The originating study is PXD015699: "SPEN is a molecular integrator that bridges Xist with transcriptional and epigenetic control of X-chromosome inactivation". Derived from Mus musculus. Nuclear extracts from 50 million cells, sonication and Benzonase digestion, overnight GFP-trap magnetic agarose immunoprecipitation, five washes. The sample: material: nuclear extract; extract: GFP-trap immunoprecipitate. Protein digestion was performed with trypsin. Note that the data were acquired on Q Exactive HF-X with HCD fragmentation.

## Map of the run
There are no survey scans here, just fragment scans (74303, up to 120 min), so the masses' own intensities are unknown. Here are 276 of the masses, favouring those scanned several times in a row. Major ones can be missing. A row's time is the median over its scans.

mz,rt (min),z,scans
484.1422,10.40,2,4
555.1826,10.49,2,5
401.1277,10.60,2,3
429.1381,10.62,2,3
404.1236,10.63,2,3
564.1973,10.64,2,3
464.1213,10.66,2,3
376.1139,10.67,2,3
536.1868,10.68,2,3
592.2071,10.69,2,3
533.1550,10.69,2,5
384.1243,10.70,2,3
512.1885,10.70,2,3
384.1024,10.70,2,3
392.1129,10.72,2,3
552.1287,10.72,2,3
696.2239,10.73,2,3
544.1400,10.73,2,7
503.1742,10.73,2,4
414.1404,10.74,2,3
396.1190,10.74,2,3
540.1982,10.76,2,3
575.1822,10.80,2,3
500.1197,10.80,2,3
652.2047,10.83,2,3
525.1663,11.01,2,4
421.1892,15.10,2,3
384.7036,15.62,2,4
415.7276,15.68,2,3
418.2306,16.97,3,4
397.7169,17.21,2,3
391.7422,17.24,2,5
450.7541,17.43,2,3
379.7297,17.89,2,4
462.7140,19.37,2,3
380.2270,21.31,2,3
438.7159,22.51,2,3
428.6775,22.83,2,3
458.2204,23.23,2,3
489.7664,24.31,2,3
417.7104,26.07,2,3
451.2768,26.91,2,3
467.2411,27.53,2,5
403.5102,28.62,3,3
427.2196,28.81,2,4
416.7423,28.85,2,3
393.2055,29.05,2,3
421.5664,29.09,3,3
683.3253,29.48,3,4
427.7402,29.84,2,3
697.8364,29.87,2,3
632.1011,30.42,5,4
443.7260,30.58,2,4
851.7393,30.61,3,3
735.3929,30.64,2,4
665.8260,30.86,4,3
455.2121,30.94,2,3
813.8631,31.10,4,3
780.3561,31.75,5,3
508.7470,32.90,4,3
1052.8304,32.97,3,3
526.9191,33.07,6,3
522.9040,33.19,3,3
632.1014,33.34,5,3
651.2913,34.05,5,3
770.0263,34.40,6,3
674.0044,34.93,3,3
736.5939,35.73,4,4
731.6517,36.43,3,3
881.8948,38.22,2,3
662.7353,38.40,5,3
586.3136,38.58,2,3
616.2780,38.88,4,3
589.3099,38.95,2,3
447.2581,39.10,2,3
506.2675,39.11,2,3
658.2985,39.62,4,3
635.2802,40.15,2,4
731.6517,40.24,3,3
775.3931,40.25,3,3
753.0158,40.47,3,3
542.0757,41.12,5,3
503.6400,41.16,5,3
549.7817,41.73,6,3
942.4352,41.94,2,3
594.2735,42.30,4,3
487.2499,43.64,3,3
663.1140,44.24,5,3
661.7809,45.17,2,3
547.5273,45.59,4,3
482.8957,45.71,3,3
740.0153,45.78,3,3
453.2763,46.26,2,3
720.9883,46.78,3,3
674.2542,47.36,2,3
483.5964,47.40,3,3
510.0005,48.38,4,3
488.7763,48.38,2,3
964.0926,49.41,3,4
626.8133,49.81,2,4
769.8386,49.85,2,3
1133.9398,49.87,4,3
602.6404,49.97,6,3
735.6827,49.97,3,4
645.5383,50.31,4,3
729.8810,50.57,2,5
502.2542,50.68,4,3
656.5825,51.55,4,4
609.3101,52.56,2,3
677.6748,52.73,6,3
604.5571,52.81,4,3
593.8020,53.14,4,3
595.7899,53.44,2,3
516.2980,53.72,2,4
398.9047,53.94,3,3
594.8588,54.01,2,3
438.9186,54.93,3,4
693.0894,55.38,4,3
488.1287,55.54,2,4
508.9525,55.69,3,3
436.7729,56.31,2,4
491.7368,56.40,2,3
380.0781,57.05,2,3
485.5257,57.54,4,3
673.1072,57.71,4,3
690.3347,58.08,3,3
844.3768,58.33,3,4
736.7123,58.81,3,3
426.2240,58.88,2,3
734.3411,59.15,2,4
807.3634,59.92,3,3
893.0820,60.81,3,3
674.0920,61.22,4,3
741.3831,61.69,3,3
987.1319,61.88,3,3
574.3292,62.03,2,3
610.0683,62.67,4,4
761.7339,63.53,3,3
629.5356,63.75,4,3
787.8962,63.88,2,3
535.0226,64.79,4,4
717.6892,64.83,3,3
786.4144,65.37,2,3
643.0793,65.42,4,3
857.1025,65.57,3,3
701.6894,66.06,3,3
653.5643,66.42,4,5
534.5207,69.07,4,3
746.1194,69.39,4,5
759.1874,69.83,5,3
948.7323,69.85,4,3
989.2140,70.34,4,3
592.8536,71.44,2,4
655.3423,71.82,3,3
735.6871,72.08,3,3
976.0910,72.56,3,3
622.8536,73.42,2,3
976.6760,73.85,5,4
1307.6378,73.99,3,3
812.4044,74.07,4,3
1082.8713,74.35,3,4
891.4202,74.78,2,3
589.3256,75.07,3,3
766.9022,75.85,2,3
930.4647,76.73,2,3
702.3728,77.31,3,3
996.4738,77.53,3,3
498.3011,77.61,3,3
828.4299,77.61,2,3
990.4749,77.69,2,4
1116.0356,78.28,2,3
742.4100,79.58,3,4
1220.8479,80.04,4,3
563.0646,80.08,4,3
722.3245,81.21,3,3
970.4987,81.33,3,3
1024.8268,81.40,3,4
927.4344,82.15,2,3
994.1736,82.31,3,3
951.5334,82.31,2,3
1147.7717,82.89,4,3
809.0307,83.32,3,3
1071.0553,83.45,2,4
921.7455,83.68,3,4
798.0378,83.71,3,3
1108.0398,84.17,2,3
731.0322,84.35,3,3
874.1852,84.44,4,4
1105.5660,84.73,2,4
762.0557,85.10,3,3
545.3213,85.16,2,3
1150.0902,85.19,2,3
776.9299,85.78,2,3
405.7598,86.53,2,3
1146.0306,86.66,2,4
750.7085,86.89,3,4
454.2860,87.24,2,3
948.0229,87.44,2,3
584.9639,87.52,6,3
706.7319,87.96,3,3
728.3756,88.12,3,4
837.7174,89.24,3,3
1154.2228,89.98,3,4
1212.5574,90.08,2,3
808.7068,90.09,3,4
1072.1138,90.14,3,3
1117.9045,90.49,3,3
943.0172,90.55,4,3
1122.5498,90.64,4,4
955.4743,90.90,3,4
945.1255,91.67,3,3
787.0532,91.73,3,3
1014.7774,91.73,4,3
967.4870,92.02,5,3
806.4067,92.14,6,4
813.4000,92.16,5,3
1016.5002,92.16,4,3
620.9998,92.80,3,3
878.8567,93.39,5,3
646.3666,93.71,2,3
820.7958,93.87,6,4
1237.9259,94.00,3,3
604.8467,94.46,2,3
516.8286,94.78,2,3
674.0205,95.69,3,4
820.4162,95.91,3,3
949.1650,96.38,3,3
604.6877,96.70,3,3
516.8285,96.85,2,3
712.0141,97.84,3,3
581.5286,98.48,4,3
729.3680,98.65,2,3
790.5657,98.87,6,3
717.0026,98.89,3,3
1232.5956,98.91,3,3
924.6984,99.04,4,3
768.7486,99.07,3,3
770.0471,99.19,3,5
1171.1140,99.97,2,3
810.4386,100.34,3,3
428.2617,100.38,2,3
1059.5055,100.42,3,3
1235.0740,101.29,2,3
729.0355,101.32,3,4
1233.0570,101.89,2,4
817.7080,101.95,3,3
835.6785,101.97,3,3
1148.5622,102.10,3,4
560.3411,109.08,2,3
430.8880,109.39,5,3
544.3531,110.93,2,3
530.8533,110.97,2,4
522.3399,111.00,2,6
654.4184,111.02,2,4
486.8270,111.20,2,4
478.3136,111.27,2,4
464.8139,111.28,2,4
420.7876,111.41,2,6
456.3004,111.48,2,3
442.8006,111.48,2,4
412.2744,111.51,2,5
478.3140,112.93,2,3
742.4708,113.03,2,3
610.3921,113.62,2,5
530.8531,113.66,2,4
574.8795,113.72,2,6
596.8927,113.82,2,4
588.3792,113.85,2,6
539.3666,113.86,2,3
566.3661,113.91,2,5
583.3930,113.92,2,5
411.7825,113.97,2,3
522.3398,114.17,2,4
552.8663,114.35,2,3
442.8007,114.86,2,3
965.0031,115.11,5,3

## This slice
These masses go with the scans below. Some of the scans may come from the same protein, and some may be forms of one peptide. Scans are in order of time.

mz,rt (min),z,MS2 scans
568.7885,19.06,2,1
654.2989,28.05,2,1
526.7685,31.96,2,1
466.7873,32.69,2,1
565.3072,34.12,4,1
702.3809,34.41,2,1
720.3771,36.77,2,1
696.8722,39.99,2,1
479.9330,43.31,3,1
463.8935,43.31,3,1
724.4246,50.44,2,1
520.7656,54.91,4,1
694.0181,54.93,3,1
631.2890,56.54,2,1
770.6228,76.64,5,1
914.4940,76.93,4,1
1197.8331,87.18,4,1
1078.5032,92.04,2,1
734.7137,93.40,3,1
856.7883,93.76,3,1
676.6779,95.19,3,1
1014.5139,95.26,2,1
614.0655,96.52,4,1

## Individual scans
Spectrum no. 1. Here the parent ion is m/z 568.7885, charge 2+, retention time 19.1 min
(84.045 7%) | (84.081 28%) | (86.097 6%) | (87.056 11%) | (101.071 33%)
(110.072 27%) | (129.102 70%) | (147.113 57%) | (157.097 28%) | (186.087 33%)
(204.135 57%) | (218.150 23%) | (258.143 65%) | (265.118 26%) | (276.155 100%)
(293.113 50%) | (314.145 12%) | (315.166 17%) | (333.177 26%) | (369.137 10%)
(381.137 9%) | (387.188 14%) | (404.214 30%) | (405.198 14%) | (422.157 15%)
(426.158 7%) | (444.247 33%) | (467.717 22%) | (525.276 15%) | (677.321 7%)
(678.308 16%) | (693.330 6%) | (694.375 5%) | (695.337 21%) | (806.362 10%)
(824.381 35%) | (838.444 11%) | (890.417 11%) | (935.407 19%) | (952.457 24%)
Peptide: SPNGSLHPEAK (confidence 99%)
Labelled peaks:
(84.045 7%) <imm(E-H2O)> | (84.081 28%) <imm(K-NH3)> | (86.097 6%) <imm(L/I)> | (87.056 11%) <imm(N)> | (101.071 33%) <unknown>
(110.072 27%) <imm(H)> | (129.102 70%) <y1-H2O> | (147.113 57%) <y1> | (157.097 28%) <a2> | (186.087 33%) <unknown>
(204.135 57%) <unknown> | (218.150 23%) <y2> | (258.143 65%) <internal-GSL> | (265.118 26%) <unknown> | (276.155 100%) <unknown>
(293.113 50%) <unknown> | (314.145 12%) <unknown> | (315.166 17%) <unknown> | (333.177 26%) <unknown> | (369.137 10%) <unknown>
(381.137 9%) <unknown> | (387.188 14%) <b8-NH3 2+> | (404.214 30%) <unknown> | (405.198 14%) <unknown> | (422.157 15%) <unknown>
(426.158 7%) <b5-NH3> | (444.247 33%) <y4> | (467.717 22%) <unknown> | (525.276 15%) <y10 2+> | (677.321 7%) <unknown>
(678.308 16%) <unknown> | (693.330 6%) <b7> | (694.375 5%) <unknown> | (695.337 21%) <unknown> | (806.362 10%) <unknown>
(824.381 35%) <unknown> | (838.444 11%) <y8> | (890.417 11%) <unknown> | (935.407 19%) <unknown> | (952.457 24%) <unknown>
Probably co-isolated: ANQEQYAEGK (2+, m/z 569.26): b2 186.087, y2 204.135, b3 314.145, y3 333.177, y4 404.214, y6 695.337, y7 824.381

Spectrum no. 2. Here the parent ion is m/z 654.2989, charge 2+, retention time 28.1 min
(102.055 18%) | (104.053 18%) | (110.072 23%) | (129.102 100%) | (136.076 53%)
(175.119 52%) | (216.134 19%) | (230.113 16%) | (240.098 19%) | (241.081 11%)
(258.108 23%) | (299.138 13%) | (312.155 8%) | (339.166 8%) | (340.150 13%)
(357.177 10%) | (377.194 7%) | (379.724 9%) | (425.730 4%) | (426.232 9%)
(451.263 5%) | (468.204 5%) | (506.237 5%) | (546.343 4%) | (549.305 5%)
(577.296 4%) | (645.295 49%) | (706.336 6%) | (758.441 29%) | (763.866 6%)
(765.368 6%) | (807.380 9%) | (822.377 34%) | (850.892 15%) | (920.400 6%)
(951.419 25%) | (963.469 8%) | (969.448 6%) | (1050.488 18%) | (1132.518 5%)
Peptide: QEVEGASTEAMR (confidence 99%)
Labelled peaks:
(102.055 18%) <imm(E)> | (104.053 18%) <imm(M)> | (110.072 23%) <unknown> | (129.102 100%) <unknown> | (136.076 53%) <unknown>
(175.119 52%) <y1> | (216.134 19%) <unknown> | (230.113 16%) <a2> | (240.098 19%) <b2-H2O> | (241.081 11%) <b2-NH3>
(258.108 23%) <b2> | (299.138 13%) <unknown> | (312.155 8%) <unknown> | (339.166 8%) <b3-H2O> | (340.150 13%) <b3-NH3>
(357.177 10%) <b3> | (377.194 7%) <y3> | (379.724 9%) <unknown> | (425.730 4%) <unknown> | (426.232 9%) <unknown>
(451.263 5%) <unknown> | (468.204 5%) <b4-H2O> | (506.237 5%) <y4> | (546.343 4%) <unknown> | (549.305 5%) <unknown>
(577.296 4%) <unknown> | (645.295 49%) <precursor-H2O 2+> | (706.336 6%) <unknown> | (758.441 29%) <unknown> | (763.866 6%) <unknown>
(765.368 6%) <unknown> | (807.380 9%) <unknown> | (822.377 34%) <y8> | (850.892 15%) <unknown> | (920.400 6%) <unknown>
(951.419 25%) <y9> | (963.469 8%) <unknown> | (969.448 6%) <unknown> | (1050.488 18%) <y10> | (1132.518 5%) <unknown>

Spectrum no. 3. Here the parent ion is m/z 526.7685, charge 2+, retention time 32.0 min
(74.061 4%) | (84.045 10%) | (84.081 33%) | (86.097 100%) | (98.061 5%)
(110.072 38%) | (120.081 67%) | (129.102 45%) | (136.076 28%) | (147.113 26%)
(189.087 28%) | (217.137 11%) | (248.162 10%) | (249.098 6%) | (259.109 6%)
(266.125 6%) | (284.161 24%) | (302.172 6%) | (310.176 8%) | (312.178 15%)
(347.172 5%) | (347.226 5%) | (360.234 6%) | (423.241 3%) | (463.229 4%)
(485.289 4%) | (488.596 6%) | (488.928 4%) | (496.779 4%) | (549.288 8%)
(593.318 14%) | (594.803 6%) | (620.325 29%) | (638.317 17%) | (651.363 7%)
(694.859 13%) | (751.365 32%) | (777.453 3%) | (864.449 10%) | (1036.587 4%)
Peptide: STIMASDVTK (confidence 99%)
Labelled peaks:
(74.061 4%) <imm(T)> | (84.045 10%) <unknown> | (84.081 33%) <imm(K-NH3)> | (86.097 100%) <imm(L/I)> | (98.061 5%) <unknown>
(110.072 38%) <unknown> | (120.081 67%) <unknown> | (129.102 45%) <y1-H2O> | (136.076 28%) <unknown> | (147.113 26%) <y1>
(189.087 28%) <b2> | (217.137 11%) <unknown> | (248.162 10%) <y2> | (249.098 6%) <unknown> | (259.109 6%) <unknown>
(266.125 6%) <unknown> | (284.161 24%) <b3-H2O> | (302.172 6%) <b3> | (310.176 8%) <unknown> | (312.178 15%) <unknown>
(347.172 5%) <unknown> | (347.226 5%) <y3> | (360.234 6%) <unknown> | (423.241 3%) <unknown> | (463.229 4%) <unknown>
(485.289 4%) <unknown> | (488.596 6%) <unknown> | (488.928 4%) <unknown> | (496.779 4%) <unknown> | (549.288 8%) <y5>
(593.318 14%) <unknown> | (594.803 6%) <unknown> | (620.325 29%) <y6> | (638.317 17%) <unknown> | (651.363 7%) <unknown>
(694.859 13%) <unknown> | (751.365 32%) <y7> | (777.453 3%) <unknown> | (864.449 10%) <y8> | (1036.587 4%) <unknown>

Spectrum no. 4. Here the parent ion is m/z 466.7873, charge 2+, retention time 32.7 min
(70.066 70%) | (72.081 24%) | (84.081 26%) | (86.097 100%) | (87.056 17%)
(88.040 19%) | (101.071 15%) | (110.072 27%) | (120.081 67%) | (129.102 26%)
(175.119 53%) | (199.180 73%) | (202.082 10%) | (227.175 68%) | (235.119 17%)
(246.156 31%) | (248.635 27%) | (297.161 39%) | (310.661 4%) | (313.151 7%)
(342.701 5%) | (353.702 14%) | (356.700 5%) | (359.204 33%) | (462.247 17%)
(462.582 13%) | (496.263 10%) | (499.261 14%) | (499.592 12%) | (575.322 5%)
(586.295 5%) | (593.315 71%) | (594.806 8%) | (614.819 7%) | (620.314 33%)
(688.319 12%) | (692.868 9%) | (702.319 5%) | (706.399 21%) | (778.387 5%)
Peptide: LILPHPSR (confidence 99%)
Labelled peaks:
(70.066 70%) <imm(P)> | (72.081 24%) <unknown> | (84.081 26%) <unknown> | (86.097 100%) <imm(L/I)> | (87.056 17%) <unknown>
(88.040 19%) <unknown> | (101.071 15%) <unknown> | (110.072 27%) <imm(H)> | (120.081 67%) <unknown> | (129.102 26%) <unknown>
(175.119 53%) <y1> | (199.180 73%) <a2> | (202.082 10%) <unknown> | (227.175 68%) <b2> | (235.119 17%) <internal-PH>
(246.156 31%) <unknown> | (248.635 27%) <y4 2+> | (297.161 39%) <y5 2+> | (310.661 4%) <unknown> | (313.151 7%) <unknown>
(342.701 5%) <unknown> | (353.702 14%) <y6 2+> | (356.700 5%) <unknown> | (359.204 33%) <y3> | (462.247 17%) <unknown>
(462.582 13%) <unknown> | (496.263 10%) <y4> | (499.261 14%) <unknown> | (499.592 12%) <unknown> | (575.322 5%) <unknown>
(586.295 5%) <unknown> | (593.315 71%) <y5> | (594.806 8%) <unknown> | (614.819 7%) <unknown> | (620.314 33%) <unknown>
(688.319 12%) <unknown> | (692.868 9%) <unknown> | (702.319 5%) <unknown> | (706.399 21%) <y6> | (778.387 5%) <unknown>

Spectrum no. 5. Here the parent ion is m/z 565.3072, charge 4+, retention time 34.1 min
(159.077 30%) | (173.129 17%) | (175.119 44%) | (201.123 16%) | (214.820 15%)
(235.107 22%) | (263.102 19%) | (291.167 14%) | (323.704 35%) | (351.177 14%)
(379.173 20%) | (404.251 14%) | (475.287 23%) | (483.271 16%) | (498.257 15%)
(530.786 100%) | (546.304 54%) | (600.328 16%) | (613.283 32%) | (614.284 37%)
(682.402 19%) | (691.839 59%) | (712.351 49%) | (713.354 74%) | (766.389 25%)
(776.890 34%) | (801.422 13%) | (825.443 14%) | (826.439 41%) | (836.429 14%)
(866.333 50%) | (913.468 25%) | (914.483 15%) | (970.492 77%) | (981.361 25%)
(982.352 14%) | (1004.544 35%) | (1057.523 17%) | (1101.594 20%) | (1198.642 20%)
Peptide: RPSAAAKPSGHPPPGDFIALGSK (confidence 90%)
Labelled peaks:
(159.077 30%) <unknown> | (173.129 17%) <unknown> | (175.119 44%) <unknown> | (201.123 16%) <unknown> | (214.820 15%) <unknown>
(235.107 22%) <unknown> | (263.102 19%) <unknown> | (291.167 14%) <y3> | (323.704 35%) <unknown> | (351.177 14%) <unknown>
(379.173 20%) <internal-PSGH> | (404.251 14%) <y4> | (475.287 23%) <y5> | (483.271 16%) <b5> | (498.257 15%) <unknown>
(530.786 100%) <b11 2+> | (546.304 54%) <unknown> | (600.328 16%) <unknown> | (613.283 32%) <unknown> | (614.284 37%) <unknown>
(682.402 19%) <b7> | (691.839 59%) <unknown> | (712.351 49%) <unknown> | (713.354 74%) <unknown> | (766.389 25%) <unknown>
(776.890 34%) <unknown> | (801.422 13%) <unknown> | (825.443 14%) <unknown> | (826.439 41%) <unknown> | (836.429 14%) <unknown>
(866.333 50%) <unknown> | (913.468 25%) <unknown> | (914.483 15%) <unknown> | (970.492 77%) <unknown> | (981.361 25%) <unknown>
(982.352 14%) <unknown> | (1004.544 35%) <y10> | (1057.523 17%) <unknown> | (1101.594 20%) <y11> | (1198.642 20%) <y12>

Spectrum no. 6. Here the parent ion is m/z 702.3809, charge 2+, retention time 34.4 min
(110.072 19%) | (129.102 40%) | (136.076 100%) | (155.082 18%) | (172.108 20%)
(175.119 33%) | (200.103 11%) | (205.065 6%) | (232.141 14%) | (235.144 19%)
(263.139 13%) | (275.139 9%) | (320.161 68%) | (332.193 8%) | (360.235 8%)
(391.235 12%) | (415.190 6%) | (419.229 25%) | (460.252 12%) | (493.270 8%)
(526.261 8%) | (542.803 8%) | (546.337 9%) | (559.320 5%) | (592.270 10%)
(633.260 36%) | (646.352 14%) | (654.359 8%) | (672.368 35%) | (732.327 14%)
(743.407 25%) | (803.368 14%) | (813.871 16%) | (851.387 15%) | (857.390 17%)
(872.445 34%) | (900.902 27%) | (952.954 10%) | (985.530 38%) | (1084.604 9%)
Peptide: GVYVIEAPKDGQK (confidence 99%)
Labelled peaks:
(110.072 19%) <unknown> | (129.102 40%) <a2> | (136.076 100%) <imm(Y)> | (155.082 18%) <unknown> | (172.108 20%) <unknown>
(175.119 33%) <unknown> | (200.103 11%) <unknown> | (205.065 6%) <unknown> | (232.141 14%) <unknown> | (235.144 19%) <internal-VY-CO>
(263.139 13%) <internal-VY> | (275.139 9%) <unknown> | (320.161 68%) <b3> | (332.193 8%) <y3> | (360.235 8%) <unknown>
(391.235 12%) <a4> | (415.190 6%) <unknown> | (419.229 25%) <b4> | (460.252 12%) <unknown> | (493.270 8%) <y9 2+>
(526.261 8%) <internal-PKDGQ> | (542.803 8%) <y10 2+> | (546.337 9%) <unknown> | (559.320 5%) <unknown> | (592.270 10%) <unknown>
(633.260 36%) <unknown> | (646.352 14%) <unknown> | (654.359 8%) <y6-H2O> | (672.368 35%) <y6> | (732.327 14%) <unknown>
(743.407 25%) <y7> | (803.368 14%) <unknown> | (813.871 16%) <unknown> | (851.387 15%) <unknown> | (857.390 17%) <unknown>
(872.445 34%) <y8> | (900.902 27%) <unknown> | (952.954 10%) <unknown> | (985.530 38%) <y9> | (1084.604 9%) <y10>

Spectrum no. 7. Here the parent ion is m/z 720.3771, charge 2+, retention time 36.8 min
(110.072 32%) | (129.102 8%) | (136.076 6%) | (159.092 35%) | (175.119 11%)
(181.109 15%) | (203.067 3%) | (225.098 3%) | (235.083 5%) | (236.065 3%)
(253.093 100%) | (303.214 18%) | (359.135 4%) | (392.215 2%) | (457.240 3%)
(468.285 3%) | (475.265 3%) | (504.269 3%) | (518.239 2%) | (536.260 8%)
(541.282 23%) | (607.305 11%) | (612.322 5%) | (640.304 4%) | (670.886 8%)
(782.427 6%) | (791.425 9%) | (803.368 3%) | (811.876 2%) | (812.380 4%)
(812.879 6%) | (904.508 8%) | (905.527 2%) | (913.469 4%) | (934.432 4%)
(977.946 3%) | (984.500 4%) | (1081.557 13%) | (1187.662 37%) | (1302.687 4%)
Peptide: HDPSVIAIAGSSSAK (confidence 99%)
Labelled peaks:
(110.072 32%) <imm(H)> | (129.102 8%) <y1-H2O> | (136.076 6%) <unknown> | (159.092 35%) <unknown> | (175.119 11%) <unknown>
(181.109 15%) <unknown> | (203.067 3%) <unknown> | (225.098 3%) <a2> | (235.083 5%) <b2-H2O> | (236.065 3%) <unknown>
(253.093 100%) <b2> | (303.214 18%) <unknown> | (359.135 4%) <unknown> | (392.215 2%) <y4> | (457.240 3%) <unknown>
(468.285 3%) <unknown> | (475.265 3%) <unknown> | (504.269 3%) <unknown> | (518.239 2%) <b5-H2O> | (536.260 8%) <unknown>
(541.282 23%) <unknown> | (607.305 11%) <y7> | (612.322 5%) <unknown> | (640.304 4%) <unknown> | (670.886 8%) <unknown>
(782.427 6%) <unknown> | (791.425 9%) <y9> | (803.368 3%) <unknown> | (811.876 2%) <unknown> | (812.380 4%) <unknown>
(812.879 6%) <unknown> | (904.508 8%) <y10> | (905.527 2%) <unknown> | (913.469 4%) <unknown> | (934.432 4%) <unknown>
(977.946 3%) <unknown> | (984.500 4%) <unknown> | (1081.557 13%) <unknown> | (1187.662 37%) <y13> | (1302.687 4%) <y14>

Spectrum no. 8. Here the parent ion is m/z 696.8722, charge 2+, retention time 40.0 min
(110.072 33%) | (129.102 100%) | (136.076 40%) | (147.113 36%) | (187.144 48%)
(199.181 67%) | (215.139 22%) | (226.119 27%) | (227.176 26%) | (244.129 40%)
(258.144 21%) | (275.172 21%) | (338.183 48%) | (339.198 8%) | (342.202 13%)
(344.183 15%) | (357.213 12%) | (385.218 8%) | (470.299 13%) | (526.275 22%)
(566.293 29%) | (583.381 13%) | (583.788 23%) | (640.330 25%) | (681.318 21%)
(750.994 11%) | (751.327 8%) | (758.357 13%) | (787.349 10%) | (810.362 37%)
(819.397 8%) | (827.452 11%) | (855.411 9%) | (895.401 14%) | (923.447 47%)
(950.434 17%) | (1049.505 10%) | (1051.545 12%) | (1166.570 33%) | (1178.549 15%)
Peptide: ILDKLEDYQQK (confidence 99%)
Labelled peaks:
(110.072 33%) <unknown> | (129.102 100%) <y1-H2O> | (136.076 40%) <imm(Y)> | (147.113 36%) <y1> | (187.144 48%) <unknown>
(199.181 67%) <a2> | (215.139 22%) <unknown> | (226.119 27%) <unknown> | (227.176 26%) <b2> | (244.129 40%) <internal-DK>
(258.144 21%) <y2-NH3> | (275.172 21%) <y2> | (338.183 48%) <unknown> | (339.198 8%) <unknown> | (342.202 13%) <b3>
(344.183 15%) <unknown> | (357.213 12%) <internal-LDK> | (385.218 8%) <y3-H2O> | (470.299 13%) <b4> | (526.275 22%) <y8 2+>
(566.293 29%) <y4> | (583.381 13%) <b5> | (583.788 23%) <y9 2+> | (640.330 25%) <y10 2+> | (681.318 21%) <y5>
(750.994 11%) <unknown> | (751.327 8%) <unknown> | (758.357 13%) <unknown> | (787.349 10%) <unknown> | (810.362 37%) <y6>
(819.397 8%) <unknown> | (827.452 11%) <b7> | (855.411 9%) <unknown> | (895.401 14%) <unknown> | (923.447 47%) <y7>
(950.434 17%) <unknown> | (1049.505 10%) <unknown> | (1051.545 12%) <y8> | (1166.570 33%) <y9> | (1178.549 15%) <unknown>

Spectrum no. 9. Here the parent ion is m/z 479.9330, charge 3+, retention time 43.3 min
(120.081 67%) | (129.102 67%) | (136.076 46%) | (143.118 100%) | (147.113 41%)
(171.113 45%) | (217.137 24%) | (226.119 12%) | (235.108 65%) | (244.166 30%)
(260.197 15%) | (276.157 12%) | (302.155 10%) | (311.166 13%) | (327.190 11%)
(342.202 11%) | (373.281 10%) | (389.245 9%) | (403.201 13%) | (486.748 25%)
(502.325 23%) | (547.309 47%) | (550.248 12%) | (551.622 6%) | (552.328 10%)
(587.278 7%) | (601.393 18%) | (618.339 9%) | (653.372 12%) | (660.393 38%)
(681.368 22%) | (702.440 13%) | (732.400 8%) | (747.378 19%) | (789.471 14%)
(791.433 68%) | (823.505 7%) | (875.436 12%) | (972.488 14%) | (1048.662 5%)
Peptide: YKEEVSTVELIK (confidence 99%)
Labelled peaks:
(120.081 67%) <unknown> | (129.102 67%) <y1-H2O> | (136.076 46%) <imm(Y)> | (143.118 100%) <unknown> | (147.113 41%) <y1>
(171.113 45%) <unknown> | (217.137 24%) <unknown> | (226.119 12%) <unknown> | (235.108 65%) <unknown> | (244.166 30%) <unknown>
(260.197 15%) <y2> | (276.157 12%) <unknown> | (302.155 10%) <unknown> | (311.166 13%) <unknown> | (327.190 11%) <unknown>
(342.202 11%) <internal-VEL> | (373.281 10%) <y3> | (389.245 9%) <unknown> | (403.201 13%) <b3-H2O> | (486.748 25%) <unknown>
(502.325 23%) <y4> | (547.309 47%) <unknown> | (550.248 12%) <b4> | (551.622 6%) <unknown> | (552.328 10%) <unknown>
(587.278 7%) <unknown> | (601.393 18%) <y5> | (618.339 9%) <unknown> | (653.372 12%) <unknown> | (660.393 38%) <unknown>
(681.368 22%) <unknown> | (702.440 13%) <y6> | (732.400 8%) <unknown> | (747.378 19%) <unknown> | (789.471 14%) <y7>
(791.433 68%) <unknown> | (823.505 7%) <unknown> | (875.436 12%) <unknown> | (972.488 14%) <unknown> | (1048.662 5%) <unknown>

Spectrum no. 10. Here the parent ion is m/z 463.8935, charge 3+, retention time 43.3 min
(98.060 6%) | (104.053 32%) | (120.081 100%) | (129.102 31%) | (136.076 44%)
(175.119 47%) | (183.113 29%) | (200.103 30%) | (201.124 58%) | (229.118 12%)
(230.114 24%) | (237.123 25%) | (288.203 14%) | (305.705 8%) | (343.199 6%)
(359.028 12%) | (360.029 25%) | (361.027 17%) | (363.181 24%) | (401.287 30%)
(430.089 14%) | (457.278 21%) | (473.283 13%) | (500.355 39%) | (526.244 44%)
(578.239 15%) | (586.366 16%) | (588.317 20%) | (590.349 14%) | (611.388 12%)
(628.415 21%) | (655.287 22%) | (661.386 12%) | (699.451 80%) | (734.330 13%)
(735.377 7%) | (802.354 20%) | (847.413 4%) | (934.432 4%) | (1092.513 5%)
Peptide: KAGTVMFEYGMR (confidence 99%)
Labelled peaks:
(98.060 6%) <unknown> | (104.053 32%) <imm(M)> | (120.081 100%) <b3-H2O 2+> | (129.102 31%) <unknown> | (136.076 44%) <imm(Y)>
(175.119 47%) <y1> | (183.113 29%) <b2-NH3> | (200.103 30%) <unknown> | (201.124 58%) <internal-TV> | (229.118 12%) <unknown>
(230.114 24%) <internal-AGT> | (237.123 25%) <unknown> | (288.203 14%) <unknown> | (305.705 8%) <unknown> | (343.199 6%) <unknown>
(359.028 12%) <unknown> | (360.029 25%) <unknown> | (361.027 17%) <unknown> | (363.181 24%) <y3> | (401.287 30%) <unknown>
(430.089 14%) <unknown> | (457.278 21%) <b5> | (473.283 13%) <unknown> | (500.355 39%) <unknown> | (526.244 44%) <y4>
(578.239 15%) <unknown> | (586.366 16%) <unknown> | (588.317 20%) <b6> | (590.349 14%) <unknown> | (611.388 12%) <unknown>
(628.415 21%) <unknown> | (655.287 22%) <y5> | (661.386 12%) <unknown> | (699.451 80%) <unknown> | (734.330 13%) <unknown>
(735.377 7%) <unknown> | (802.354 20%) <y6> | (847.413 4%) <unknown> | (934.432 4%) <unknown> | (1092.513 5%) <unknown>

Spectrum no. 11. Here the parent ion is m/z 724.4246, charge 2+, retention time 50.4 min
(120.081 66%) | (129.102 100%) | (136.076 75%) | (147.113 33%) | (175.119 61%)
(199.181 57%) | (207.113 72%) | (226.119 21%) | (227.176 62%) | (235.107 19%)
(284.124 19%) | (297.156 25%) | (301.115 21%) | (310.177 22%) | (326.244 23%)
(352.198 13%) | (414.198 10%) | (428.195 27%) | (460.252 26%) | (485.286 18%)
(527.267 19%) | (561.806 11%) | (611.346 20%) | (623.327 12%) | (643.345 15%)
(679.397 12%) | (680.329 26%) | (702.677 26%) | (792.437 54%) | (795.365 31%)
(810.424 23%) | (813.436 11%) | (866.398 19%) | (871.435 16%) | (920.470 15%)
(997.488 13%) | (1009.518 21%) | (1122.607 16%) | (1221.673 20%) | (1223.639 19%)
Peptide: LIVIEEKDVVYK (confidence 90%)
Labelled peaks:
(120.081 66%) <unknown> | (129.102 100%) <y1-H2O> | (136.076 75%) <imm(Y)> | (147.113 33%) <y1> | (175.119 61%) <unknown>
(199.181 57%) <a2> | (207.113 72%) <unknown> | (226.119 21%) <unknown> | (227.176 62%) <b2> | (235.107 19%) <unknown>
(284.124 19%) <unknown> | (297.156 25%) <unknown> | (301.115 21%) <unknown> | (310.177 22%) <y2> | (326.244 23%) <b3>
(352.198 13%) <unknown> | (414.198 10%) <unknown> | (428.195 27%) <unknown> | (460.252 26%) <unknown> | (485.286 18%) <unknown>
(527.267 19%) <unknown> | (561.806 11%) <y9 2+> | (611.346 20%) <y10 2+> | (623.327 12%) <unknown> | (643.345 15%) <unknown>
(679.397 12%) <b6-H2O> | (680.329 26%) <unknown> | (702.677 26%) <unknown> | (792.437 54%) <unknown> | (795.365 31%) <unknown>
(810.424 23%) <unknown> | (813.436 11%) <unknown> | (866.398 19%) <unknown> | (871.435 16%) <unknown> | (920.470 15%) <unknown>
(997.488 13%) <unknown> | (1009.518 21%) <y8> | (1122.607 16%) <y9> | (1221.673 20%) <y10> | (1223.639 19%) <unknown>

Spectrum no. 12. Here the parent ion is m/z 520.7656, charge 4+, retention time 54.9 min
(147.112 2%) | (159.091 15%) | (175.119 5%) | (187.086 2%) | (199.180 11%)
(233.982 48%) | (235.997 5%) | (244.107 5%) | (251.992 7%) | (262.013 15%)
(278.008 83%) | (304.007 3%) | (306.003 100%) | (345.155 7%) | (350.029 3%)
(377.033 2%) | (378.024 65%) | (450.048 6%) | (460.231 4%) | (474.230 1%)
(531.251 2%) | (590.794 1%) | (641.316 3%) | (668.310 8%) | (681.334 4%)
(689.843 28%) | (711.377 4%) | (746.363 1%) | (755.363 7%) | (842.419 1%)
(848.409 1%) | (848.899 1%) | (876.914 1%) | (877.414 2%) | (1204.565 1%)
Peptide: LLTGWMPTAIRGDHGPSDR (confidence 99%)
Labelled peaks:
(147.112 2%) <unknown> | (159.091 15%) <imm(W)> | (175.119 5%) <y1> | (187.086 2%) <unknown> | (199.180 11%) <a2>
(233.982 48%) <unknown> | (235.997 5%) <unknown> | (244.107 5%) <unknown> | (251.992 7%) <unknown> | (262.013 15%) <unknown>
(278.008 83%) <unknown> | (304.007 3%) <unknown> | (306.003 100%) <unknown> | (345.155 7%) <internal-TGW> | (350.029 3%) <unknown>
(377.033 2%) <unknown> | (378.024 65%) <unknown> | (450.048 6%) <unknown> | (460.231 4%) <y13 3+> | (474.230 1%) <y4>
(531.251 2%) <y5> | (590.794 1%) <y11 2+> | (641.316 3%) <y12 2+> | (668.310 8%) <y6> | (681.334 4%) <y13-NH3 2+>
(689.843 28%) <y13 2+> | (711.377 4%) <unknown> | (746.363 1%) <y14-H2O 2+> | (755.363 7%) <y14 2+> | (842.419 1%) <unknown>
(848.409 1%) <y15 2+> | (848.899 1%) <unknown> | (876.914 1%) <y16 2+> | (877.414 2%) <y16 2+ isotope> | (1204.565 1%) <unknown>

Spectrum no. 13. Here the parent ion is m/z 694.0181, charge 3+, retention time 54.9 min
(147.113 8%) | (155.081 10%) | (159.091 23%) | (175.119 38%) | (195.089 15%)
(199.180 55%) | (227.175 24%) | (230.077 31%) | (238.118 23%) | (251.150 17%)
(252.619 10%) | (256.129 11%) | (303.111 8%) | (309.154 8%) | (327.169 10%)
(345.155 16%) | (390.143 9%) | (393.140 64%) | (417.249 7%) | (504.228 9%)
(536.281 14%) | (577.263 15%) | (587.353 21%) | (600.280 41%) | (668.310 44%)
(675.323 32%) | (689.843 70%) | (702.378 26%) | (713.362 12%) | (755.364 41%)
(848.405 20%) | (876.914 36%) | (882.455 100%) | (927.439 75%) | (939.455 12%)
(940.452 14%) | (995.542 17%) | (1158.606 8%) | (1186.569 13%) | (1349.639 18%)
The same neutral mass as scan 12, at another charge and at about the same time. Recurring here: scan 12's y1, y6, y13 2+, y14 2+, y15 2+ and y16 2+.
Peptide: LLTGWMPTAIRGDHGPSDR (confidence 90%)
Labelled peaks:
(147.113 8%) <unknown> | (155.081 10%) <internal-GP> | (159.091 23%) <imm(W)> | (175.119 38%) <y1> | (195.089 15%) <internal-HG>
(199.180 55%) <a2> | (227.175 24%) <b2> | (230.077 31%) <unknown> | (238.118 23%) <unknown> | (251.150 17%) <unknown>
(252.619 10%) <unknown> | (256.129 11%) <unknown> | (303.111 8%) <unknown> | (309.154 8%) <unknown> | (327.169 10%) <unknown>
(345.155 16%) <internal-TGW> | (390.143 9%) <unknown> | (393.140 64%) <unknown> | (417.249 7%) <unknown> | (504.228 9%) <unknown>
(536.281 14%) <unknown> | (577.263 15%) <unknown> | (587.353 21%) <unknown> | (600.280 41%) <unknown> | (668.310 44%) <y6>
(675.323 32%) <unknown> | (689.843 70%) <y13 2+> | (702.378 26%) <unknown> | (713.362 12%) <unknown> | (755.364 41%) <y14 2+>
(848.405 20%) <y15 2+> | (876.914 36%) <y16 2+> | (882.455 100%) <b8-H2O> | (927.439 75%) <y17 2+> | (939.455 12%) <unknown>
(940.452 14%) <unknown> | (995.542 17%) <unknown> | (1158.606 8%) <unknown> | (1186.569 13%) <unknown> | (1349.639 18%) <unknown>
Probably co-isolated: LHMAQHYQSGPVPGTAINGTLPLSHM(ox) (4+, m/z 694.09): b2 251.150, y2 303.111, y3 390.143, y5 600.280, y6 713.362, b12 1349.639

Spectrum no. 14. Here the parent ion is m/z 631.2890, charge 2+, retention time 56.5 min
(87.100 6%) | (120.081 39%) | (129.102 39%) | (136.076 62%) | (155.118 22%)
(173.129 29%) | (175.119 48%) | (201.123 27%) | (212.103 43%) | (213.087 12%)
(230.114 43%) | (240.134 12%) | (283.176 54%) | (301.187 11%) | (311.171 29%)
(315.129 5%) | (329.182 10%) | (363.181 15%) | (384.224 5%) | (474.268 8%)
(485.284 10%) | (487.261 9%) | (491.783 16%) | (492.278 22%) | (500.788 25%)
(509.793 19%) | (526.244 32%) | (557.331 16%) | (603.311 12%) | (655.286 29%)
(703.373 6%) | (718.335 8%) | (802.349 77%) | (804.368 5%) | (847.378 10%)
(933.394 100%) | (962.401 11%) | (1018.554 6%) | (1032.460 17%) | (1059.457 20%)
Compared with scan 10, the neutral mass is about 128.10 Da lighter. The peaks in common include scan 10's y1, y3, y4, y5 and y6. Moved by the same mass: that scan's b5 to 329.182 (b4 here).
Peptide: AGTVMFEYGMR (confidence 99%)
Labelled peaks:
(87.100 6%) <unknown> | (120.081 39%) <imm(F)> | (129.102 39%) <unknown> | (136.076 62%) <imm(Y)> | (155.118 22%) <unknown>
(173.129 29%) <internal-TV-CO> | (175.119 48%) <y1> | (201.123 27%) <internal-TV> | (212.103 43%) <b3-H2O> | (213.087 12%) <unknown>
(230.114 43%) <b3> | (240.134 12%) <unknown> | (283.176 54%) <unknown> | (301.187 11%) <a4> | (311.171 29%) <b4-H2O>
(315.129 5%) <unknown> | (329.182 10%) <b4> | (363.181 15%) <y3> | (384.224 5%) <unknown> | (474.268 8%) <unknown>
(485.284 10%) <unknown> | (487.261 9%) <unknown> | (491.783 16%) <unknown> | (492.278 22%) <unknown> | (500.788 25%) <unknown>
(509.793 19%) <unknown> | (526.244 32%) <y4> | (557.331 16%) <unknown> | (603.311 12%) <unknown> | (655.286 29%) <y5>
(703.373 6%) <unknown> | (718.335 8%) <unknown> | (802.349 77%) <y6> | (804.368 5%) <unknown> | (847.378 10%) <unknown>
(933.394 100%) <y7> | (962.401 11%) <unknown> | (1018.554 6%) <unknown> | (1032.460 17%) <y8> | (1059.457 20%) <unknown>

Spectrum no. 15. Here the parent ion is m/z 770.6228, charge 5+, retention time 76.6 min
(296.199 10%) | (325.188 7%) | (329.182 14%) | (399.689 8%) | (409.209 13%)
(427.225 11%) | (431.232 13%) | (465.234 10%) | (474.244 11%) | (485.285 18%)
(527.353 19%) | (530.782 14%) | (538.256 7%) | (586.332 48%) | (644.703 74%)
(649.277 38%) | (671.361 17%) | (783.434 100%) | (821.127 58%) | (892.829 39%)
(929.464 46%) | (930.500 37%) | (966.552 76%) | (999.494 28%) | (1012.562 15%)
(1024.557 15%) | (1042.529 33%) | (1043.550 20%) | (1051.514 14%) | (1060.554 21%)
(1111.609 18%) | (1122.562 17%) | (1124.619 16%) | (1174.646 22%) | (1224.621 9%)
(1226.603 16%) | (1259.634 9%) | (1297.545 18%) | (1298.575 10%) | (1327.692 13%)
Peptide: QTITESSSLLLSQLTSLDPQGPPRRPPPHILDQVK (confidence 60%)
Labelled peaks:
(296.199 10%) <unknown> | (325.188 7%) <b3-H2O> | (329.182 14%) <internal-LSQ> | (399.689 8%) <unknown> | (409.209 13%) <unknown>
(427.225 11%) <unknown> | (431.232 13%) <unknown> | (465.234 10%) <unknown> | (474.244 11%) <unknown> | (485.285 18%) <unknown>
(527.353 19%) <unknown> | (530.782 14%) <unknown> | (538.256 7%) <unknown> | (586.332 48%) <unknown> | (644.703 74%) <y17 3+>
(649.277 38%) <unknown> | (671.361 17%) <unknown> | (783.434 100%) <y21 3+> | (821.127 58%) <y22 3+> | (892.829 39%) <y24 3+>
(929.464 46%) <b9-H2O> | (930.500 37%) <unknown> | (966.552 76%) <y17 2+> | (999.494 28%) <unknown> | (1012.562 15%) <unknown>
(1024.557 15%) <unknown> | (1042.529 33%) <unknown> | (1043.550 20%) <unknown> | (1051.514 14%) <unknown> | (1060.554 21%) <b10>
(1111.609 18%) <unknown> | (1122.562 17%) <unknown> | (1124.619 16%) <unknown> | (1174.646 22%) <y21 2+> | (1224.621 9%) <unknown>
(1226.603 16%) <unknown> | (1259.634 9%) <unknown> | (1297.545 18%) <unknown> | (1298.575 10%) <unknown> | (1327.692 13%) <unknown>

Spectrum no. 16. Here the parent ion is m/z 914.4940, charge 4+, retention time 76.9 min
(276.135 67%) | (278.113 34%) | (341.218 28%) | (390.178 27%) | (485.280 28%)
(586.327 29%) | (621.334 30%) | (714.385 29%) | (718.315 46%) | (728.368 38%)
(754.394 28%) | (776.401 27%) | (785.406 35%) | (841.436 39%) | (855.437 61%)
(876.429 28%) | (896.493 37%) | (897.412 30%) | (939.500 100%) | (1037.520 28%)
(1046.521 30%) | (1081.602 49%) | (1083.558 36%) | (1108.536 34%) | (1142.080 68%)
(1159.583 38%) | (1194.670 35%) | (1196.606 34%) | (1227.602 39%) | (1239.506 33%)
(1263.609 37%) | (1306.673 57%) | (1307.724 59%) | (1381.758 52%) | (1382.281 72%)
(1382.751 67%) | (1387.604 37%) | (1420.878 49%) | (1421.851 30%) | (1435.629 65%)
Peptide: FQNYNILPGGVHVSETQNHVIILILTNQTVHR (confidence 90%)
Labelled peaks:
(276.135 67%) <b2> | (278.113 34%) <unknown> | (341.218 28%) <internal-NIL> | (390.178 27%) <b3> | (485.280 28%) <unknown>
(586.327 29%) <unknown> | (621.334 30%) <unknown> | (714.385 29%) <unknown> | (718.315 46%) <unknown> | (728.368 38%) <unknown>
(754.394 28%) <y6> | (776.401 27%) <unknown> | (785.406 35%) <unknown> | (841.436 39%) <unknown> | (855.437 61%) <y7>
(876.429 28%) <b7-NH3> | (896.493 37%) <b24 3+> | (897.412 30%) <unknown> | (939.500 100%) <unknown> | (1037.520 28%) <unknown>
(1046.521 30%) <unknown> | (1081.602 49%) <y9> | (1083.558 36%) <unknown> | (1108.536 34%) <unknown> | (1142.080 68%) <unknown>
(1159.583 38%) <unknown> | (1194.670 35%) <unknown> | (1196.606 34%) <unknown> | (1227.602 39%) <unknown> | (1239.506 33%) <unknown>
(1263.609 37%) <unknown> | (1306.673 57%) <unknown> | (1307.724 59%) <unknown> | (1381.758 52%) <y25 2+> | (1382.281 72%) <unknown>
(1382.751 67%) <unknown> | (1387.604 37%) <unknown> | (1420.878 49%) <y12> | (1421.851 30%) <unknown> | (1435.629 65%) <unknown>
Probably co-isolated: KAELMGISTDIFPVDNSDTSSSVDGR (3+, m/z 914.44): b10 1046.521, y12 1239.506, b12 1306.673, y14 1435.629

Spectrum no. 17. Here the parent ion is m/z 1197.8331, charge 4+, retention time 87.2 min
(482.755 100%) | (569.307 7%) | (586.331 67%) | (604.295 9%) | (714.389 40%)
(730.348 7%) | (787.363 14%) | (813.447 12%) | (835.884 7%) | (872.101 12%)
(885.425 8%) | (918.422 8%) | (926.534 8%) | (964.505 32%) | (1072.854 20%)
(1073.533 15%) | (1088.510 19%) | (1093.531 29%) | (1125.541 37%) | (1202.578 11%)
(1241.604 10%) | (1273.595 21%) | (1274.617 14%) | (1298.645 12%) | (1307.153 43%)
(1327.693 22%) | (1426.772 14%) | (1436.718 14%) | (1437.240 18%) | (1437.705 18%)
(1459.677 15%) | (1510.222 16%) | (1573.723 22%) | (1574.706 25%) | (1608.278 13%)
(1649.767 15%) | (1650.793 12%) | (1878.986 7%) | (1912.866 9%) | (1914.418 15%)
Peptide: YINFEHNVAGQWNPVFMQPLPEEEIVIRDDQDPREMYLR (confidence 90%)
Labelled peaks:
(482.755 100%) <y7 2+> | (569.307 7%) <unknown> | (586.331 67%) <unknown> | (604.295 9%) <y9 2+> | (714.389 40%) <unknown>
(730.348 7%) <b12 2+> | (787.363 14%) <b13 2+> | (813.447 12%) <unknown> | (835.884 7%) <b14 2+> | (872.101 12%) <unknown>
(885.425 8%) <b15 2+> | (918.422 8%) <b7> | (926.534 8%) <unknown> | (964.505 32%) <y7> | (1072.854 20%) <unknown>
(1073.533 15%) <unknown> | (1088.510 19%) <b9> | (1093.531 29%) <unknown> | (1125.541 37%) <unknown> | (1202.578 11%) <unknown>
(1241.604 10%) <unknown> | (1273.595 21%) <b11> | (1274.617 14%) <unknown> | (1298.645 12%) <y21-NH3 2+> | (1307.153 43%) <y21 2+>
(1327.693 22%) <unknown> | (1426.772 14%) <unknown> | (1436.718 14%) <y23 2+> | (1437.240 18%) <unknown> | (1437.705 18%) <unknown>
(1459.677 15%) <b12> | (1510.222 16%) <y24 2+> | (1573.723 22%) <b13> | (1574.706 25%) <unknown> | (1608.278 13%) <y26 2+>
(1649.767 15%) <unknown> | (1650.793 12%) <unknown> | (1878.986 7%) <unknown> | (1912.866 9%) <b32 2+> | (1914.418 15%) <unknown>

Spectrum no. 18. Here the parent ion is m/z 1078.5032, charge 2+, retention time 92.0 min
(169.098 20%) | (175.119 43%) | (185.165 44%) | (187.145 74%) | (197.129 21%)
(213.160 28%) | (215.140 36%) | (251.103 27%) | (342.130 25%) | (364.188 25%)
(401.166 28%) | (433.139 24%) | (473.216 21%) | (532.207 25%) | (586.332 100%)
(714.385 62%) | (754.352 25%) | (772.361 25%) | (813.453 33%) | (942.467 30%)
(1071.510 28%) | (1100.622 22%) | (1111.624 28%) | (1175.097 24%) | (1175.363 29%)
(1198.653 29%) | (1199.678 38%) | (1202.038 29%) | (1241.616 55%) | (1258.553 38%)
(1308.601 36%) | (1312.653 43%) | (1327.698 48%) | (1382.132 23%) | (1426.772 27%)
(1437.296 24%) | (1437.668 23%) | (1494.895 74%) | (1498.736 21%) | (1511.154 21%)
Peptide: SQPEDTWAGLEGISFSEFR (confidence 90%)
Labelled peaks:
(169.098 20%) <unknown> | (175.119 43%) <y1> | (185.165 44%) <unknown> | (187.145 74%) <unknown> | (197.129 21%) <unknown>
(213.160 28%) <unknown> | (215.140 36%) <unknown> | (251.103 27%) <unknown> | (342.130 25%) <unknown> | (364.188 25%) <unknown>
(401.166 28%) <unknown> | (433.139 24%) <unknown> | (473.216 21%) <unknown> | (532.207 25%) <unknown> | (586.332 100%) <unknown>
(714.385 62%) <unknown> | (754.352 25%) <y6-H2O> | (772.361 25%) <y6> | (813.453 33%) <unknown> | (942.467 30%) <y8>
(1071.510 28%) <y9> | (1100.622 22%) <unknown> | (1111.624 28%) <unknown> | (1175.097 24%) <unknown> | (1175.363 29%) <unknown>
(1198.653 29%) <unknown> | (1199.678 38%) <unknown> | (1202.038 29%) <unknown> | (1241.616 55%) <y11> | (1258.553 38%) <unknown>
(1308.601 36%) <unknown> | (1312.653 43%) <y12> | (1327.698 48%) <unknown> | (1382.132 23%) <unknown> | (1426.772 27%) <unknown>
(1437.296 24%) <unknown> | (1437.668 23%) <unknown> | (1494.895 74%) <unknown> | (1498.736 21%) <y13> | (1511.154 21%) <unknown>

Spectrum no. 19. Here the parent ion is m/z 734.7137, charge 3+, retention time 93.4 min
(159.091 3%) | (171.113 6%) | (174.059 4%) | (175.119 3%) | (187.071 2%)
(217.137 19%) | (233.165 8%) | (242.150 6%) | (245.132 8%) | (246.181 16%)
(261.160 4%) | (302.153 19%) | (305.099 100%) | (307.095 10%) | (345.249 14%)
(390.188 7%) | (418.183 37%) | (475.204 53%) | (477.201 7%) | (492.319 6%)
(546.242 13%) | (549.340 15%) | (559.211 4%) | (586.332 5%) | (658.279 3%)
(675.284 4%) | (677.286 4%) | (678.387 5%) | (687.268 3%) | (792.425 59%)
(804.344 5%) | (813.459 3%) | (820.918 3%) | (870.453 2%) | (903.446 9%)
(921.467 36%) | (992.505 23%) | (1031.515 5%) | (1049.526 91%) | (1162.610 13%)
Peptide: FLAMVFQDLLTNKDDYLR (confidence 60%)
Labelled peaks:
(159.091 3%) <unknown> | (171.113 6%) <unknown> | (174.059 4%) <unknown> | (175.119 3%) <y1> | (187.071 2%) <unknown>
(217.137 19%) <unknown> | (233.165 8%) <a2> | (242.150 6%) <unknown> | (245.132 8%) <unknown> | (246.181 16%) <unknown>
(261.160 4%) <b2> | (302.153 19%) <unknown> | (305.099 100%) <unknown> | (307.095 10%) <unknown> | (345.249 14%) <unknown>
(390.188 7%) <unknown> | (418.183 37%) <unknown> | (475.204 53%) <unknown> | (477.201 7%) <unknown> | (492.319 6%) <unknown>
(546.242 13%) <unknown> | (549.340 15%) <unknown> | (559.211 4%) <unknown> | (586.332 5%) <unknown> | (658.279 3%) <unknown>
(675.284 4%) <unknown> | (677.286 4%) <unknown> | (678.387 5%) <unknown> | (687.268 3%) <unknown> | (792.425 59%) <unknown>
(804.344 5%) <unknown> | (813.459 3%) <unknown> | (820.918 3%) <y13 2+> | (870.453 2%) <y14 2+> | (903.446 9%) <unknown>
(921.467 36%) <unknown> | (992.505 23%) <unknown> | (1031.515 5%) <unknown> | (1049.526 91%) <unknown> | (1162.610 13%) <unknown>

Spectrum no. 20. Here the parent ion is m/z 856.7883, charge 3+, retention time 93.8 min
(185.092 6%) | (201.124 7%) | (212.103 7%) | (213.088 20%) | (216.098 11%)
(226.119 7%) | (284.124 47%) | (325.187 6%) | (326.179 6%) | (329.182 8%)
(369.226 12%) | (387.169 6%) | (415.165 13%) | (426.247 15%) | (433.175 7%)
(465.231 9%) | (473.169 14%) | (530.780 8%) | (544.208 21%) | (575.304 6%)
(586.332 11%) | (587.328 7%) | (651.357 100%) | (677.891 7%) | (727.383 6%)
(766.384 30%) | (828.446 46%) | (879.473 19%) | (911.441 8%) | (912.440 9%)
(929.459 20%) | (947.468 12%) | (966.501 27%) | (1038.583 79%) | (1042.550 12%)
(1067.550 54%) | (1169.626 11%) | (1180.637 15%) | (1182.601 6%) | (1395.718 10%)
Peptide: QTITESSSLLLSQLTSLDPQGPPR (confidence 90%)
Labelled peaks:
(185.092 6%) <unknown> | (201.124 7%) <internal-SL> | (212.103 7%) <b2-H2O> | (213.088 20%) <b2-NH3> | (216.098 11%) <internal-SQ>
(226.119 7%) <internal-PQ> | (284.124 47%) <unknown> | (325.187 6%) <b3-H2O> | (326.179 6%) <y6 2+> | (329.182 8%) <internal-LSQ>
(369.226 12%) <y3> | (387.169 6%) <unknown> | (415.165 13%) <unknown> | (426.247 15%) <y4> | (433.175 7%) <unknown>
(465.231 9%) <unknown> | (473.169 14%) <unknown> | (530.780 8%) <unknown> | (544.208 21%) <unknown> | (575.304 6%) <unknown>
(586.332 11%) <unknown> | (587.328 7%) <unknown> | (651.357 100%) <y6> | (677.891 7%) <unknown> | (727.383 6%) <unknown>
(766.384 30%) <y7> | (828.446 46%) <unknown> | (879.473 19%) <y8> | (911.441 8%) <unknown> | (912.440 9%) <unknown>
(929.459 20%) <b9-H2O> | (947.468 12%) <b9> | (966.501 27%) <y9> | (1038.583 79%) <unknown> | (1042.550 12%) <b10-H2O>
(1067.550 54%) <y10> | (1169.626 11%) <unknown> | (1180.637 15%) <y11> | (1182.601 6%) <unknown> | (1395.718 10%) <y13>

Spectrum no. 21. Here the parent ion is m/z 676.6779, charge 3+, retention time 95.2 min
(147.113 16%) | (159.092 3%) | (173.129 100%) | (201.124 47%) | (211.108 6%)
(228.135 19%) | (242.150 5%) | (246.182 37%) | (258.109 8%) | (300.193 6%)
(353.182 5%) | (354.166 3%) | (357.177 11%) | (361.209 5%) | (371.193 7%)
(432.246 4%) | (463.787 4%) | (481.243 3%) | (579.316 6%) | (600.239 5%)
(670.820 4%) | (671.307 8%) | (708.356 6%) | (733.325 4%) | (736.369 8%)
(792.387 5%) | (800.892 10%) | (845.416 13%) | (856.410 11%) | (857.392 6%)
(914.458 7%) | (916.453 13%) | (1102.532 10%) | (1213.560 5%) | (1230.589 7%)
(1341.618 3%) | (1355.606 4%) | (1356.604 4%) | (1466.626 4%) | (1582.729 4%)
Peptide: SIVQELQQWAHEFADVK (confidence 99%)
Labelled peaks:
(147.113 16%) <y1> | (159.092 3%) <imm(W)> | (173.129 100%) <a2> | (201.124 47%) <b2> | (211.108 6%) <unknown>
(228.135 19%) <internal-VQ> | (242.150 5%) <internal-LQ> | (246.182 37%) <y2> | (258.109 8%) <internal-QE> | (300.193 6%) <b3>
(353.182 5%) <internal-QEL-H2O> | (354.166 3%) <unknown> | (357.177 11%) <internal-VQE> | (361.209 5%) <y3> | (371.193 7%) <internal-QEL>
(432.246 4%) <y4> | (463.787 4%) <unknown> | (481.243 3%) <unknown> | (579.316 6%) <y5> | (600.239 5%) <unknown>
(670.820 4%) <y11-H2O 2+> | (671.307 8%) <unknown> | (708.356 6%) <y6> | (733.325 4%) <unknown> | (736.369 8%) <y12 2+>
(792.387 5%) <unknown> | (800.892 10%) <y13 2+> | (845.416 13%) <y7> | (856.410 11%) <y14-NH3 2+> | (857.392 6%) <unknown>
(914.458 7%) <y15 2+> | (916.453 13%) <y8> | (1102.532 10%) <y9> | (1213.560 5%) <y10-NH3> | (1230.589 7%) <y10>
(1341.618 3%) <y11-NH3> | (1355.606 4%) <unknown> | (1356.604 4%) <unknown> | (1466.626 4%) <unknown> | (1582.729 4%) <unknown>

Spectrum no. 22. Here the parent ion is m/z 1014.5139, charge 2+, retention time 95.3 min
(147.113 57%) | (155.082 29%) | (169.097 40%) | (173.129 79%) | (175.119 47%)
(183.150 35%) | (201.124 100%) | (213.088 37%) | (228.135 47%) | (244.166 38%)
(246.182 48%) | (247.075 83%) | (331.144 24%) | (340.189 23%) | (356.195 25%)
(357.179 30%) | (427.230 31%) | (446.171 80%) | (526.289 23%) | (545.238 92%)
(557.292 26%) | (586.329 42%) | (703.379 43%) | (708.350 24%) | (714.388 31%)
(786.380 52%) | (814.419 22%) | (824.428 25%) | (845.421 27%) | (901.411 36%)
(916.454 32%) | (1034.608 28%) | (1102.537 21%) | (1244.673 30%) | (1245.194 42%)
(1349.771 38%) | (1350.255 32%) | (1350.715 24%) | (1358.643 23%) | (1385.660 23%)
Same neutral mass as scan 21, in a different charge state and at about the same time. Recurring here: that scan's b2, y1, y2, y6, y7, y8 and y9.
Peptide: SIVQELQQWAHEFADVK (confidence 99%)
Labelled peaks:
(147.113 57%) <y1> | (155.082 29%) <unknown> | (169.097 40%) <unknown> | (173.129 79%) <a2> | (175.119 47%) <unknown>
(183.150 35%) <unknown> | (201.124 100%) <b2> | (213.088 37%) <unknown> | (228.135 47%) <unknown> | (244.166 38%) <unknown>
(246.182 48%) <y2> | (247.075 83%) <unknown> | (331.144 24%) <unknown> | (340.189 23%) <unknown> | (356.195 25%) <unknown>
(357.179 30%) <internal-VQE> | (427.230 31%) <unknown> | (446.171 80%) <unknown> | (526.289 23%) <unknown> | (545.238 92%) <unknown>
(557.292 26%) <b5> | (586.329 42%) <unknown> | (703.379 43%) <unknown> | (708.350 24%) <y6> | (714.388 31%) <unknown>
(786.380 52%) <unknown> | (814.419 22%) <unknown> | (824.428 25%) <unknown> | (845.421 27%) <y7> | (901.411 36%) <unknown>
(916.454 32%) <y8> | (1034.608 28%) <unknown> | (1102.537 21%) <y9> | (1244.673 30%) <unknown> | (1245.194 42%) <unknown>
(1349.771 38%) <unknown> | (1350.255 32%) <unknown> | (1350.715 24%) <unknown> | (1358.643 23%) <y11> | (1385.660 23%) <unknown>

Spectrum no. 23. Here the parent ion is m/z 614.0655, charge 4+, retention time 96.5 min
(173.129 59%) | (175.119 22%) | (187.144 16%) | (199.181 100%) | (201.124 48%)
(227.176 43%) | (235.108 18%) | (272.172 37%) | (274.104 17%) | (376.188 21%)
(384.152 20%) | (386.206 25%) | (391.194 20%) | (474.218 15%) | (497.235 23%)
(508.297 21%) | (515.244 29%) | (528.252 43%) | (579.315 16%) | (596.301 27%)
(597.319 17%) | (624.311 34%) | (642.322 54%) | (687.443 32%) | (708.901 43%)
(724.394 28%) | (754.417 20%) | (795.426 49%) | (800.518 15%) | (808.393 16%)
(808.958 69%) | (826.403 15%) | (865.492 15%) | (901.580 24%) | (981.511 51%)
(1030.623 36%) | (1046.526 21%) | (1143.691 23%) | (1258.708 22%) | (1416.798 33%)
Peptide: EQRLDPSASLDFLWACIHVPR (confidence 90%)
Labelled peaks:
(173.129 59%) <unknown> | (175.119 22%) <y1> | (187.144 16%) <unknown> | (199.181 100%) <unknown> | (201.124 48%) <unknown>
(227.176 43%) <unknown> | (235.108 18%) <unknown> | (272.172 37%) <y2> | (274.104 17%) <unknown> | (376.188 21%) <internal-LDF>
(384.152 20%) <unknown> | (386.206 25%) <unknown> | (391.194 20%) <unknown> | (474.218 15%) <internal-LWAC> | (497.235 23%) <unknown>
(508.297 21%) <y4> | (515.244 29%) <unknown> | (528.252 43%) <unknown> | (579.315 16%) <unknown> | (596.301 27%) <unknown>
(597.319 17%) <unknown> | (624.311 34%) <b5-H2O> | (642.322 54%) <b5> | (687.443 32%) <unknown> | (708.901 43%) <unknown>
(724.394 28%) <y6> | (754.417 20%) <unknown> | (795.426 49%) <y7> | (800.518 15%) <unknown> | (808.393 16%) <b7-H2O>
(808.958 69%) <unknown> | (826.403 15%) <b7> | (865.492 15%) <unknown> | (901.580 24%) <unknown> | (981.511 51%) <y8>
(1030.623 36%) <unknown> | (1046.526 21%) <unknown> | (1143.691 23%) <unknown> | (1258.708 22%) <unknown> | (1416.798 33%) <unknown>
Probably co-isolated: SQNRNGEFVLMHVDEFIYELLHSER (5+, m/z 613.30): y3 391.194, y4 528.252, y6 754.417, y8 1046.526

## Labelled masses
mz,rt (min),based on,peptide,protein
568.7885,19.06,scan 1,SPNGSLHPEAK,Rnf213
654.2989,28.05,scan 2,QEVEGASTEAMR,Ints1
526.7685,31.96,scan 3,STIMASDVTK,Rnf213
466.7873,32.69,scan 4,LILPHPSR,Nup160
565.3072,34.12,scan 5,RPSAAAKPSGHPPPGDFIALGSK,Ints1
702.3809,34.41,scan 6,GVYVIEAPKDGQK,Rnf213
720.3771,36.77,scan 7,HDPSVIAIAGSSSAK,Nup160
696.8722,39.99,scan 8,ILDKLEDYQQK,Nup160
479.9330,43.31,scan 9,YKEEVSTVELIK,Rnf213
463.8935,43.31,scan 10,KAGTVMFEYGMR,Nup160
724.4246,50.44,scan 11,LIVIEEKDVVYK,Rnf213
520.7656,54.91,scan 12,LLTGWMPTAIRGDHGPSDR,Nup160
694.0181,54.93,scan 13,LLTGWMPTAIRGDHGPSDR,Nup160
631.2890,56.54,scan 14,AGTVMFEYGMR,Nup160
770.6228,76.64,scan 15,QTITESSSLLLSQLTSLDPQGPPRRPPPHILDQVK (uncertain),"Ints1, if the peptide is right"
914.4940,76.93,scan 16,FQNYNILPGGVHVSETQNHVIILILTNQTVHR,Nup160
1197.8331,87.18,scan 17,YINFEHNVAGQWNPVFMQPLPEEEIVIRDDQDPREMYLR,Nup160
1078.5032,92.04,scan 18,SQPEDTWAGLEGISFSEFR,Rnf213
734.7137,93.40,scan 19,FLAMVFQDLLTNKDDYLR (uncertain),"Ints1, if the peptide is right"
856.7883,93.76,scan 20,QTITESSSLLLSQLTSLDPQGPPR,Ints1
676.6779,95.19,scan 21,SIVQELQQWAHEFADVK,Rnf213
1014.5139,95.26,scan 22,SIVQELQQWAHEFADVK,Rnf213
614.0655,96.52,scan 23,EQRLDPSASLDFLWACIHVPR,Ints1

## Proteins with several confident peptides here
- Scans 1, 3, 6, 9, 11, 18, 21 and 22: 7 peptides of E3 ubiquitin-protein ligase RNF213 (Rnf213, E9Q555). These scans cover residues 686-704, 1507-1519, 2969-2980, 3107-3118, 3145-3161, 3407-3416 and 4331-4341 of its 5148 residues.
- Scans 2, 5, 20 and 23: 4 peptides of Integrator complex subunit 1 (Ints1, Q6P4S8). These scans cover residues 11-33, 822-845, 1602-1613 and 1691-1711 of its 2195 residues. Scans 15 and 19 may belong here too.
- Scans 4, 7, 8, 10, 12, 13, 14, 16 and 17: 8 peptides of Nuclear pore complex protein Nup160 (Nup160, Q9Z0W3). These scans cover residues 98-137, 232-250, 387-425, 1062-1073, 1165-1179 and 1378-1388 of its 1402 residues.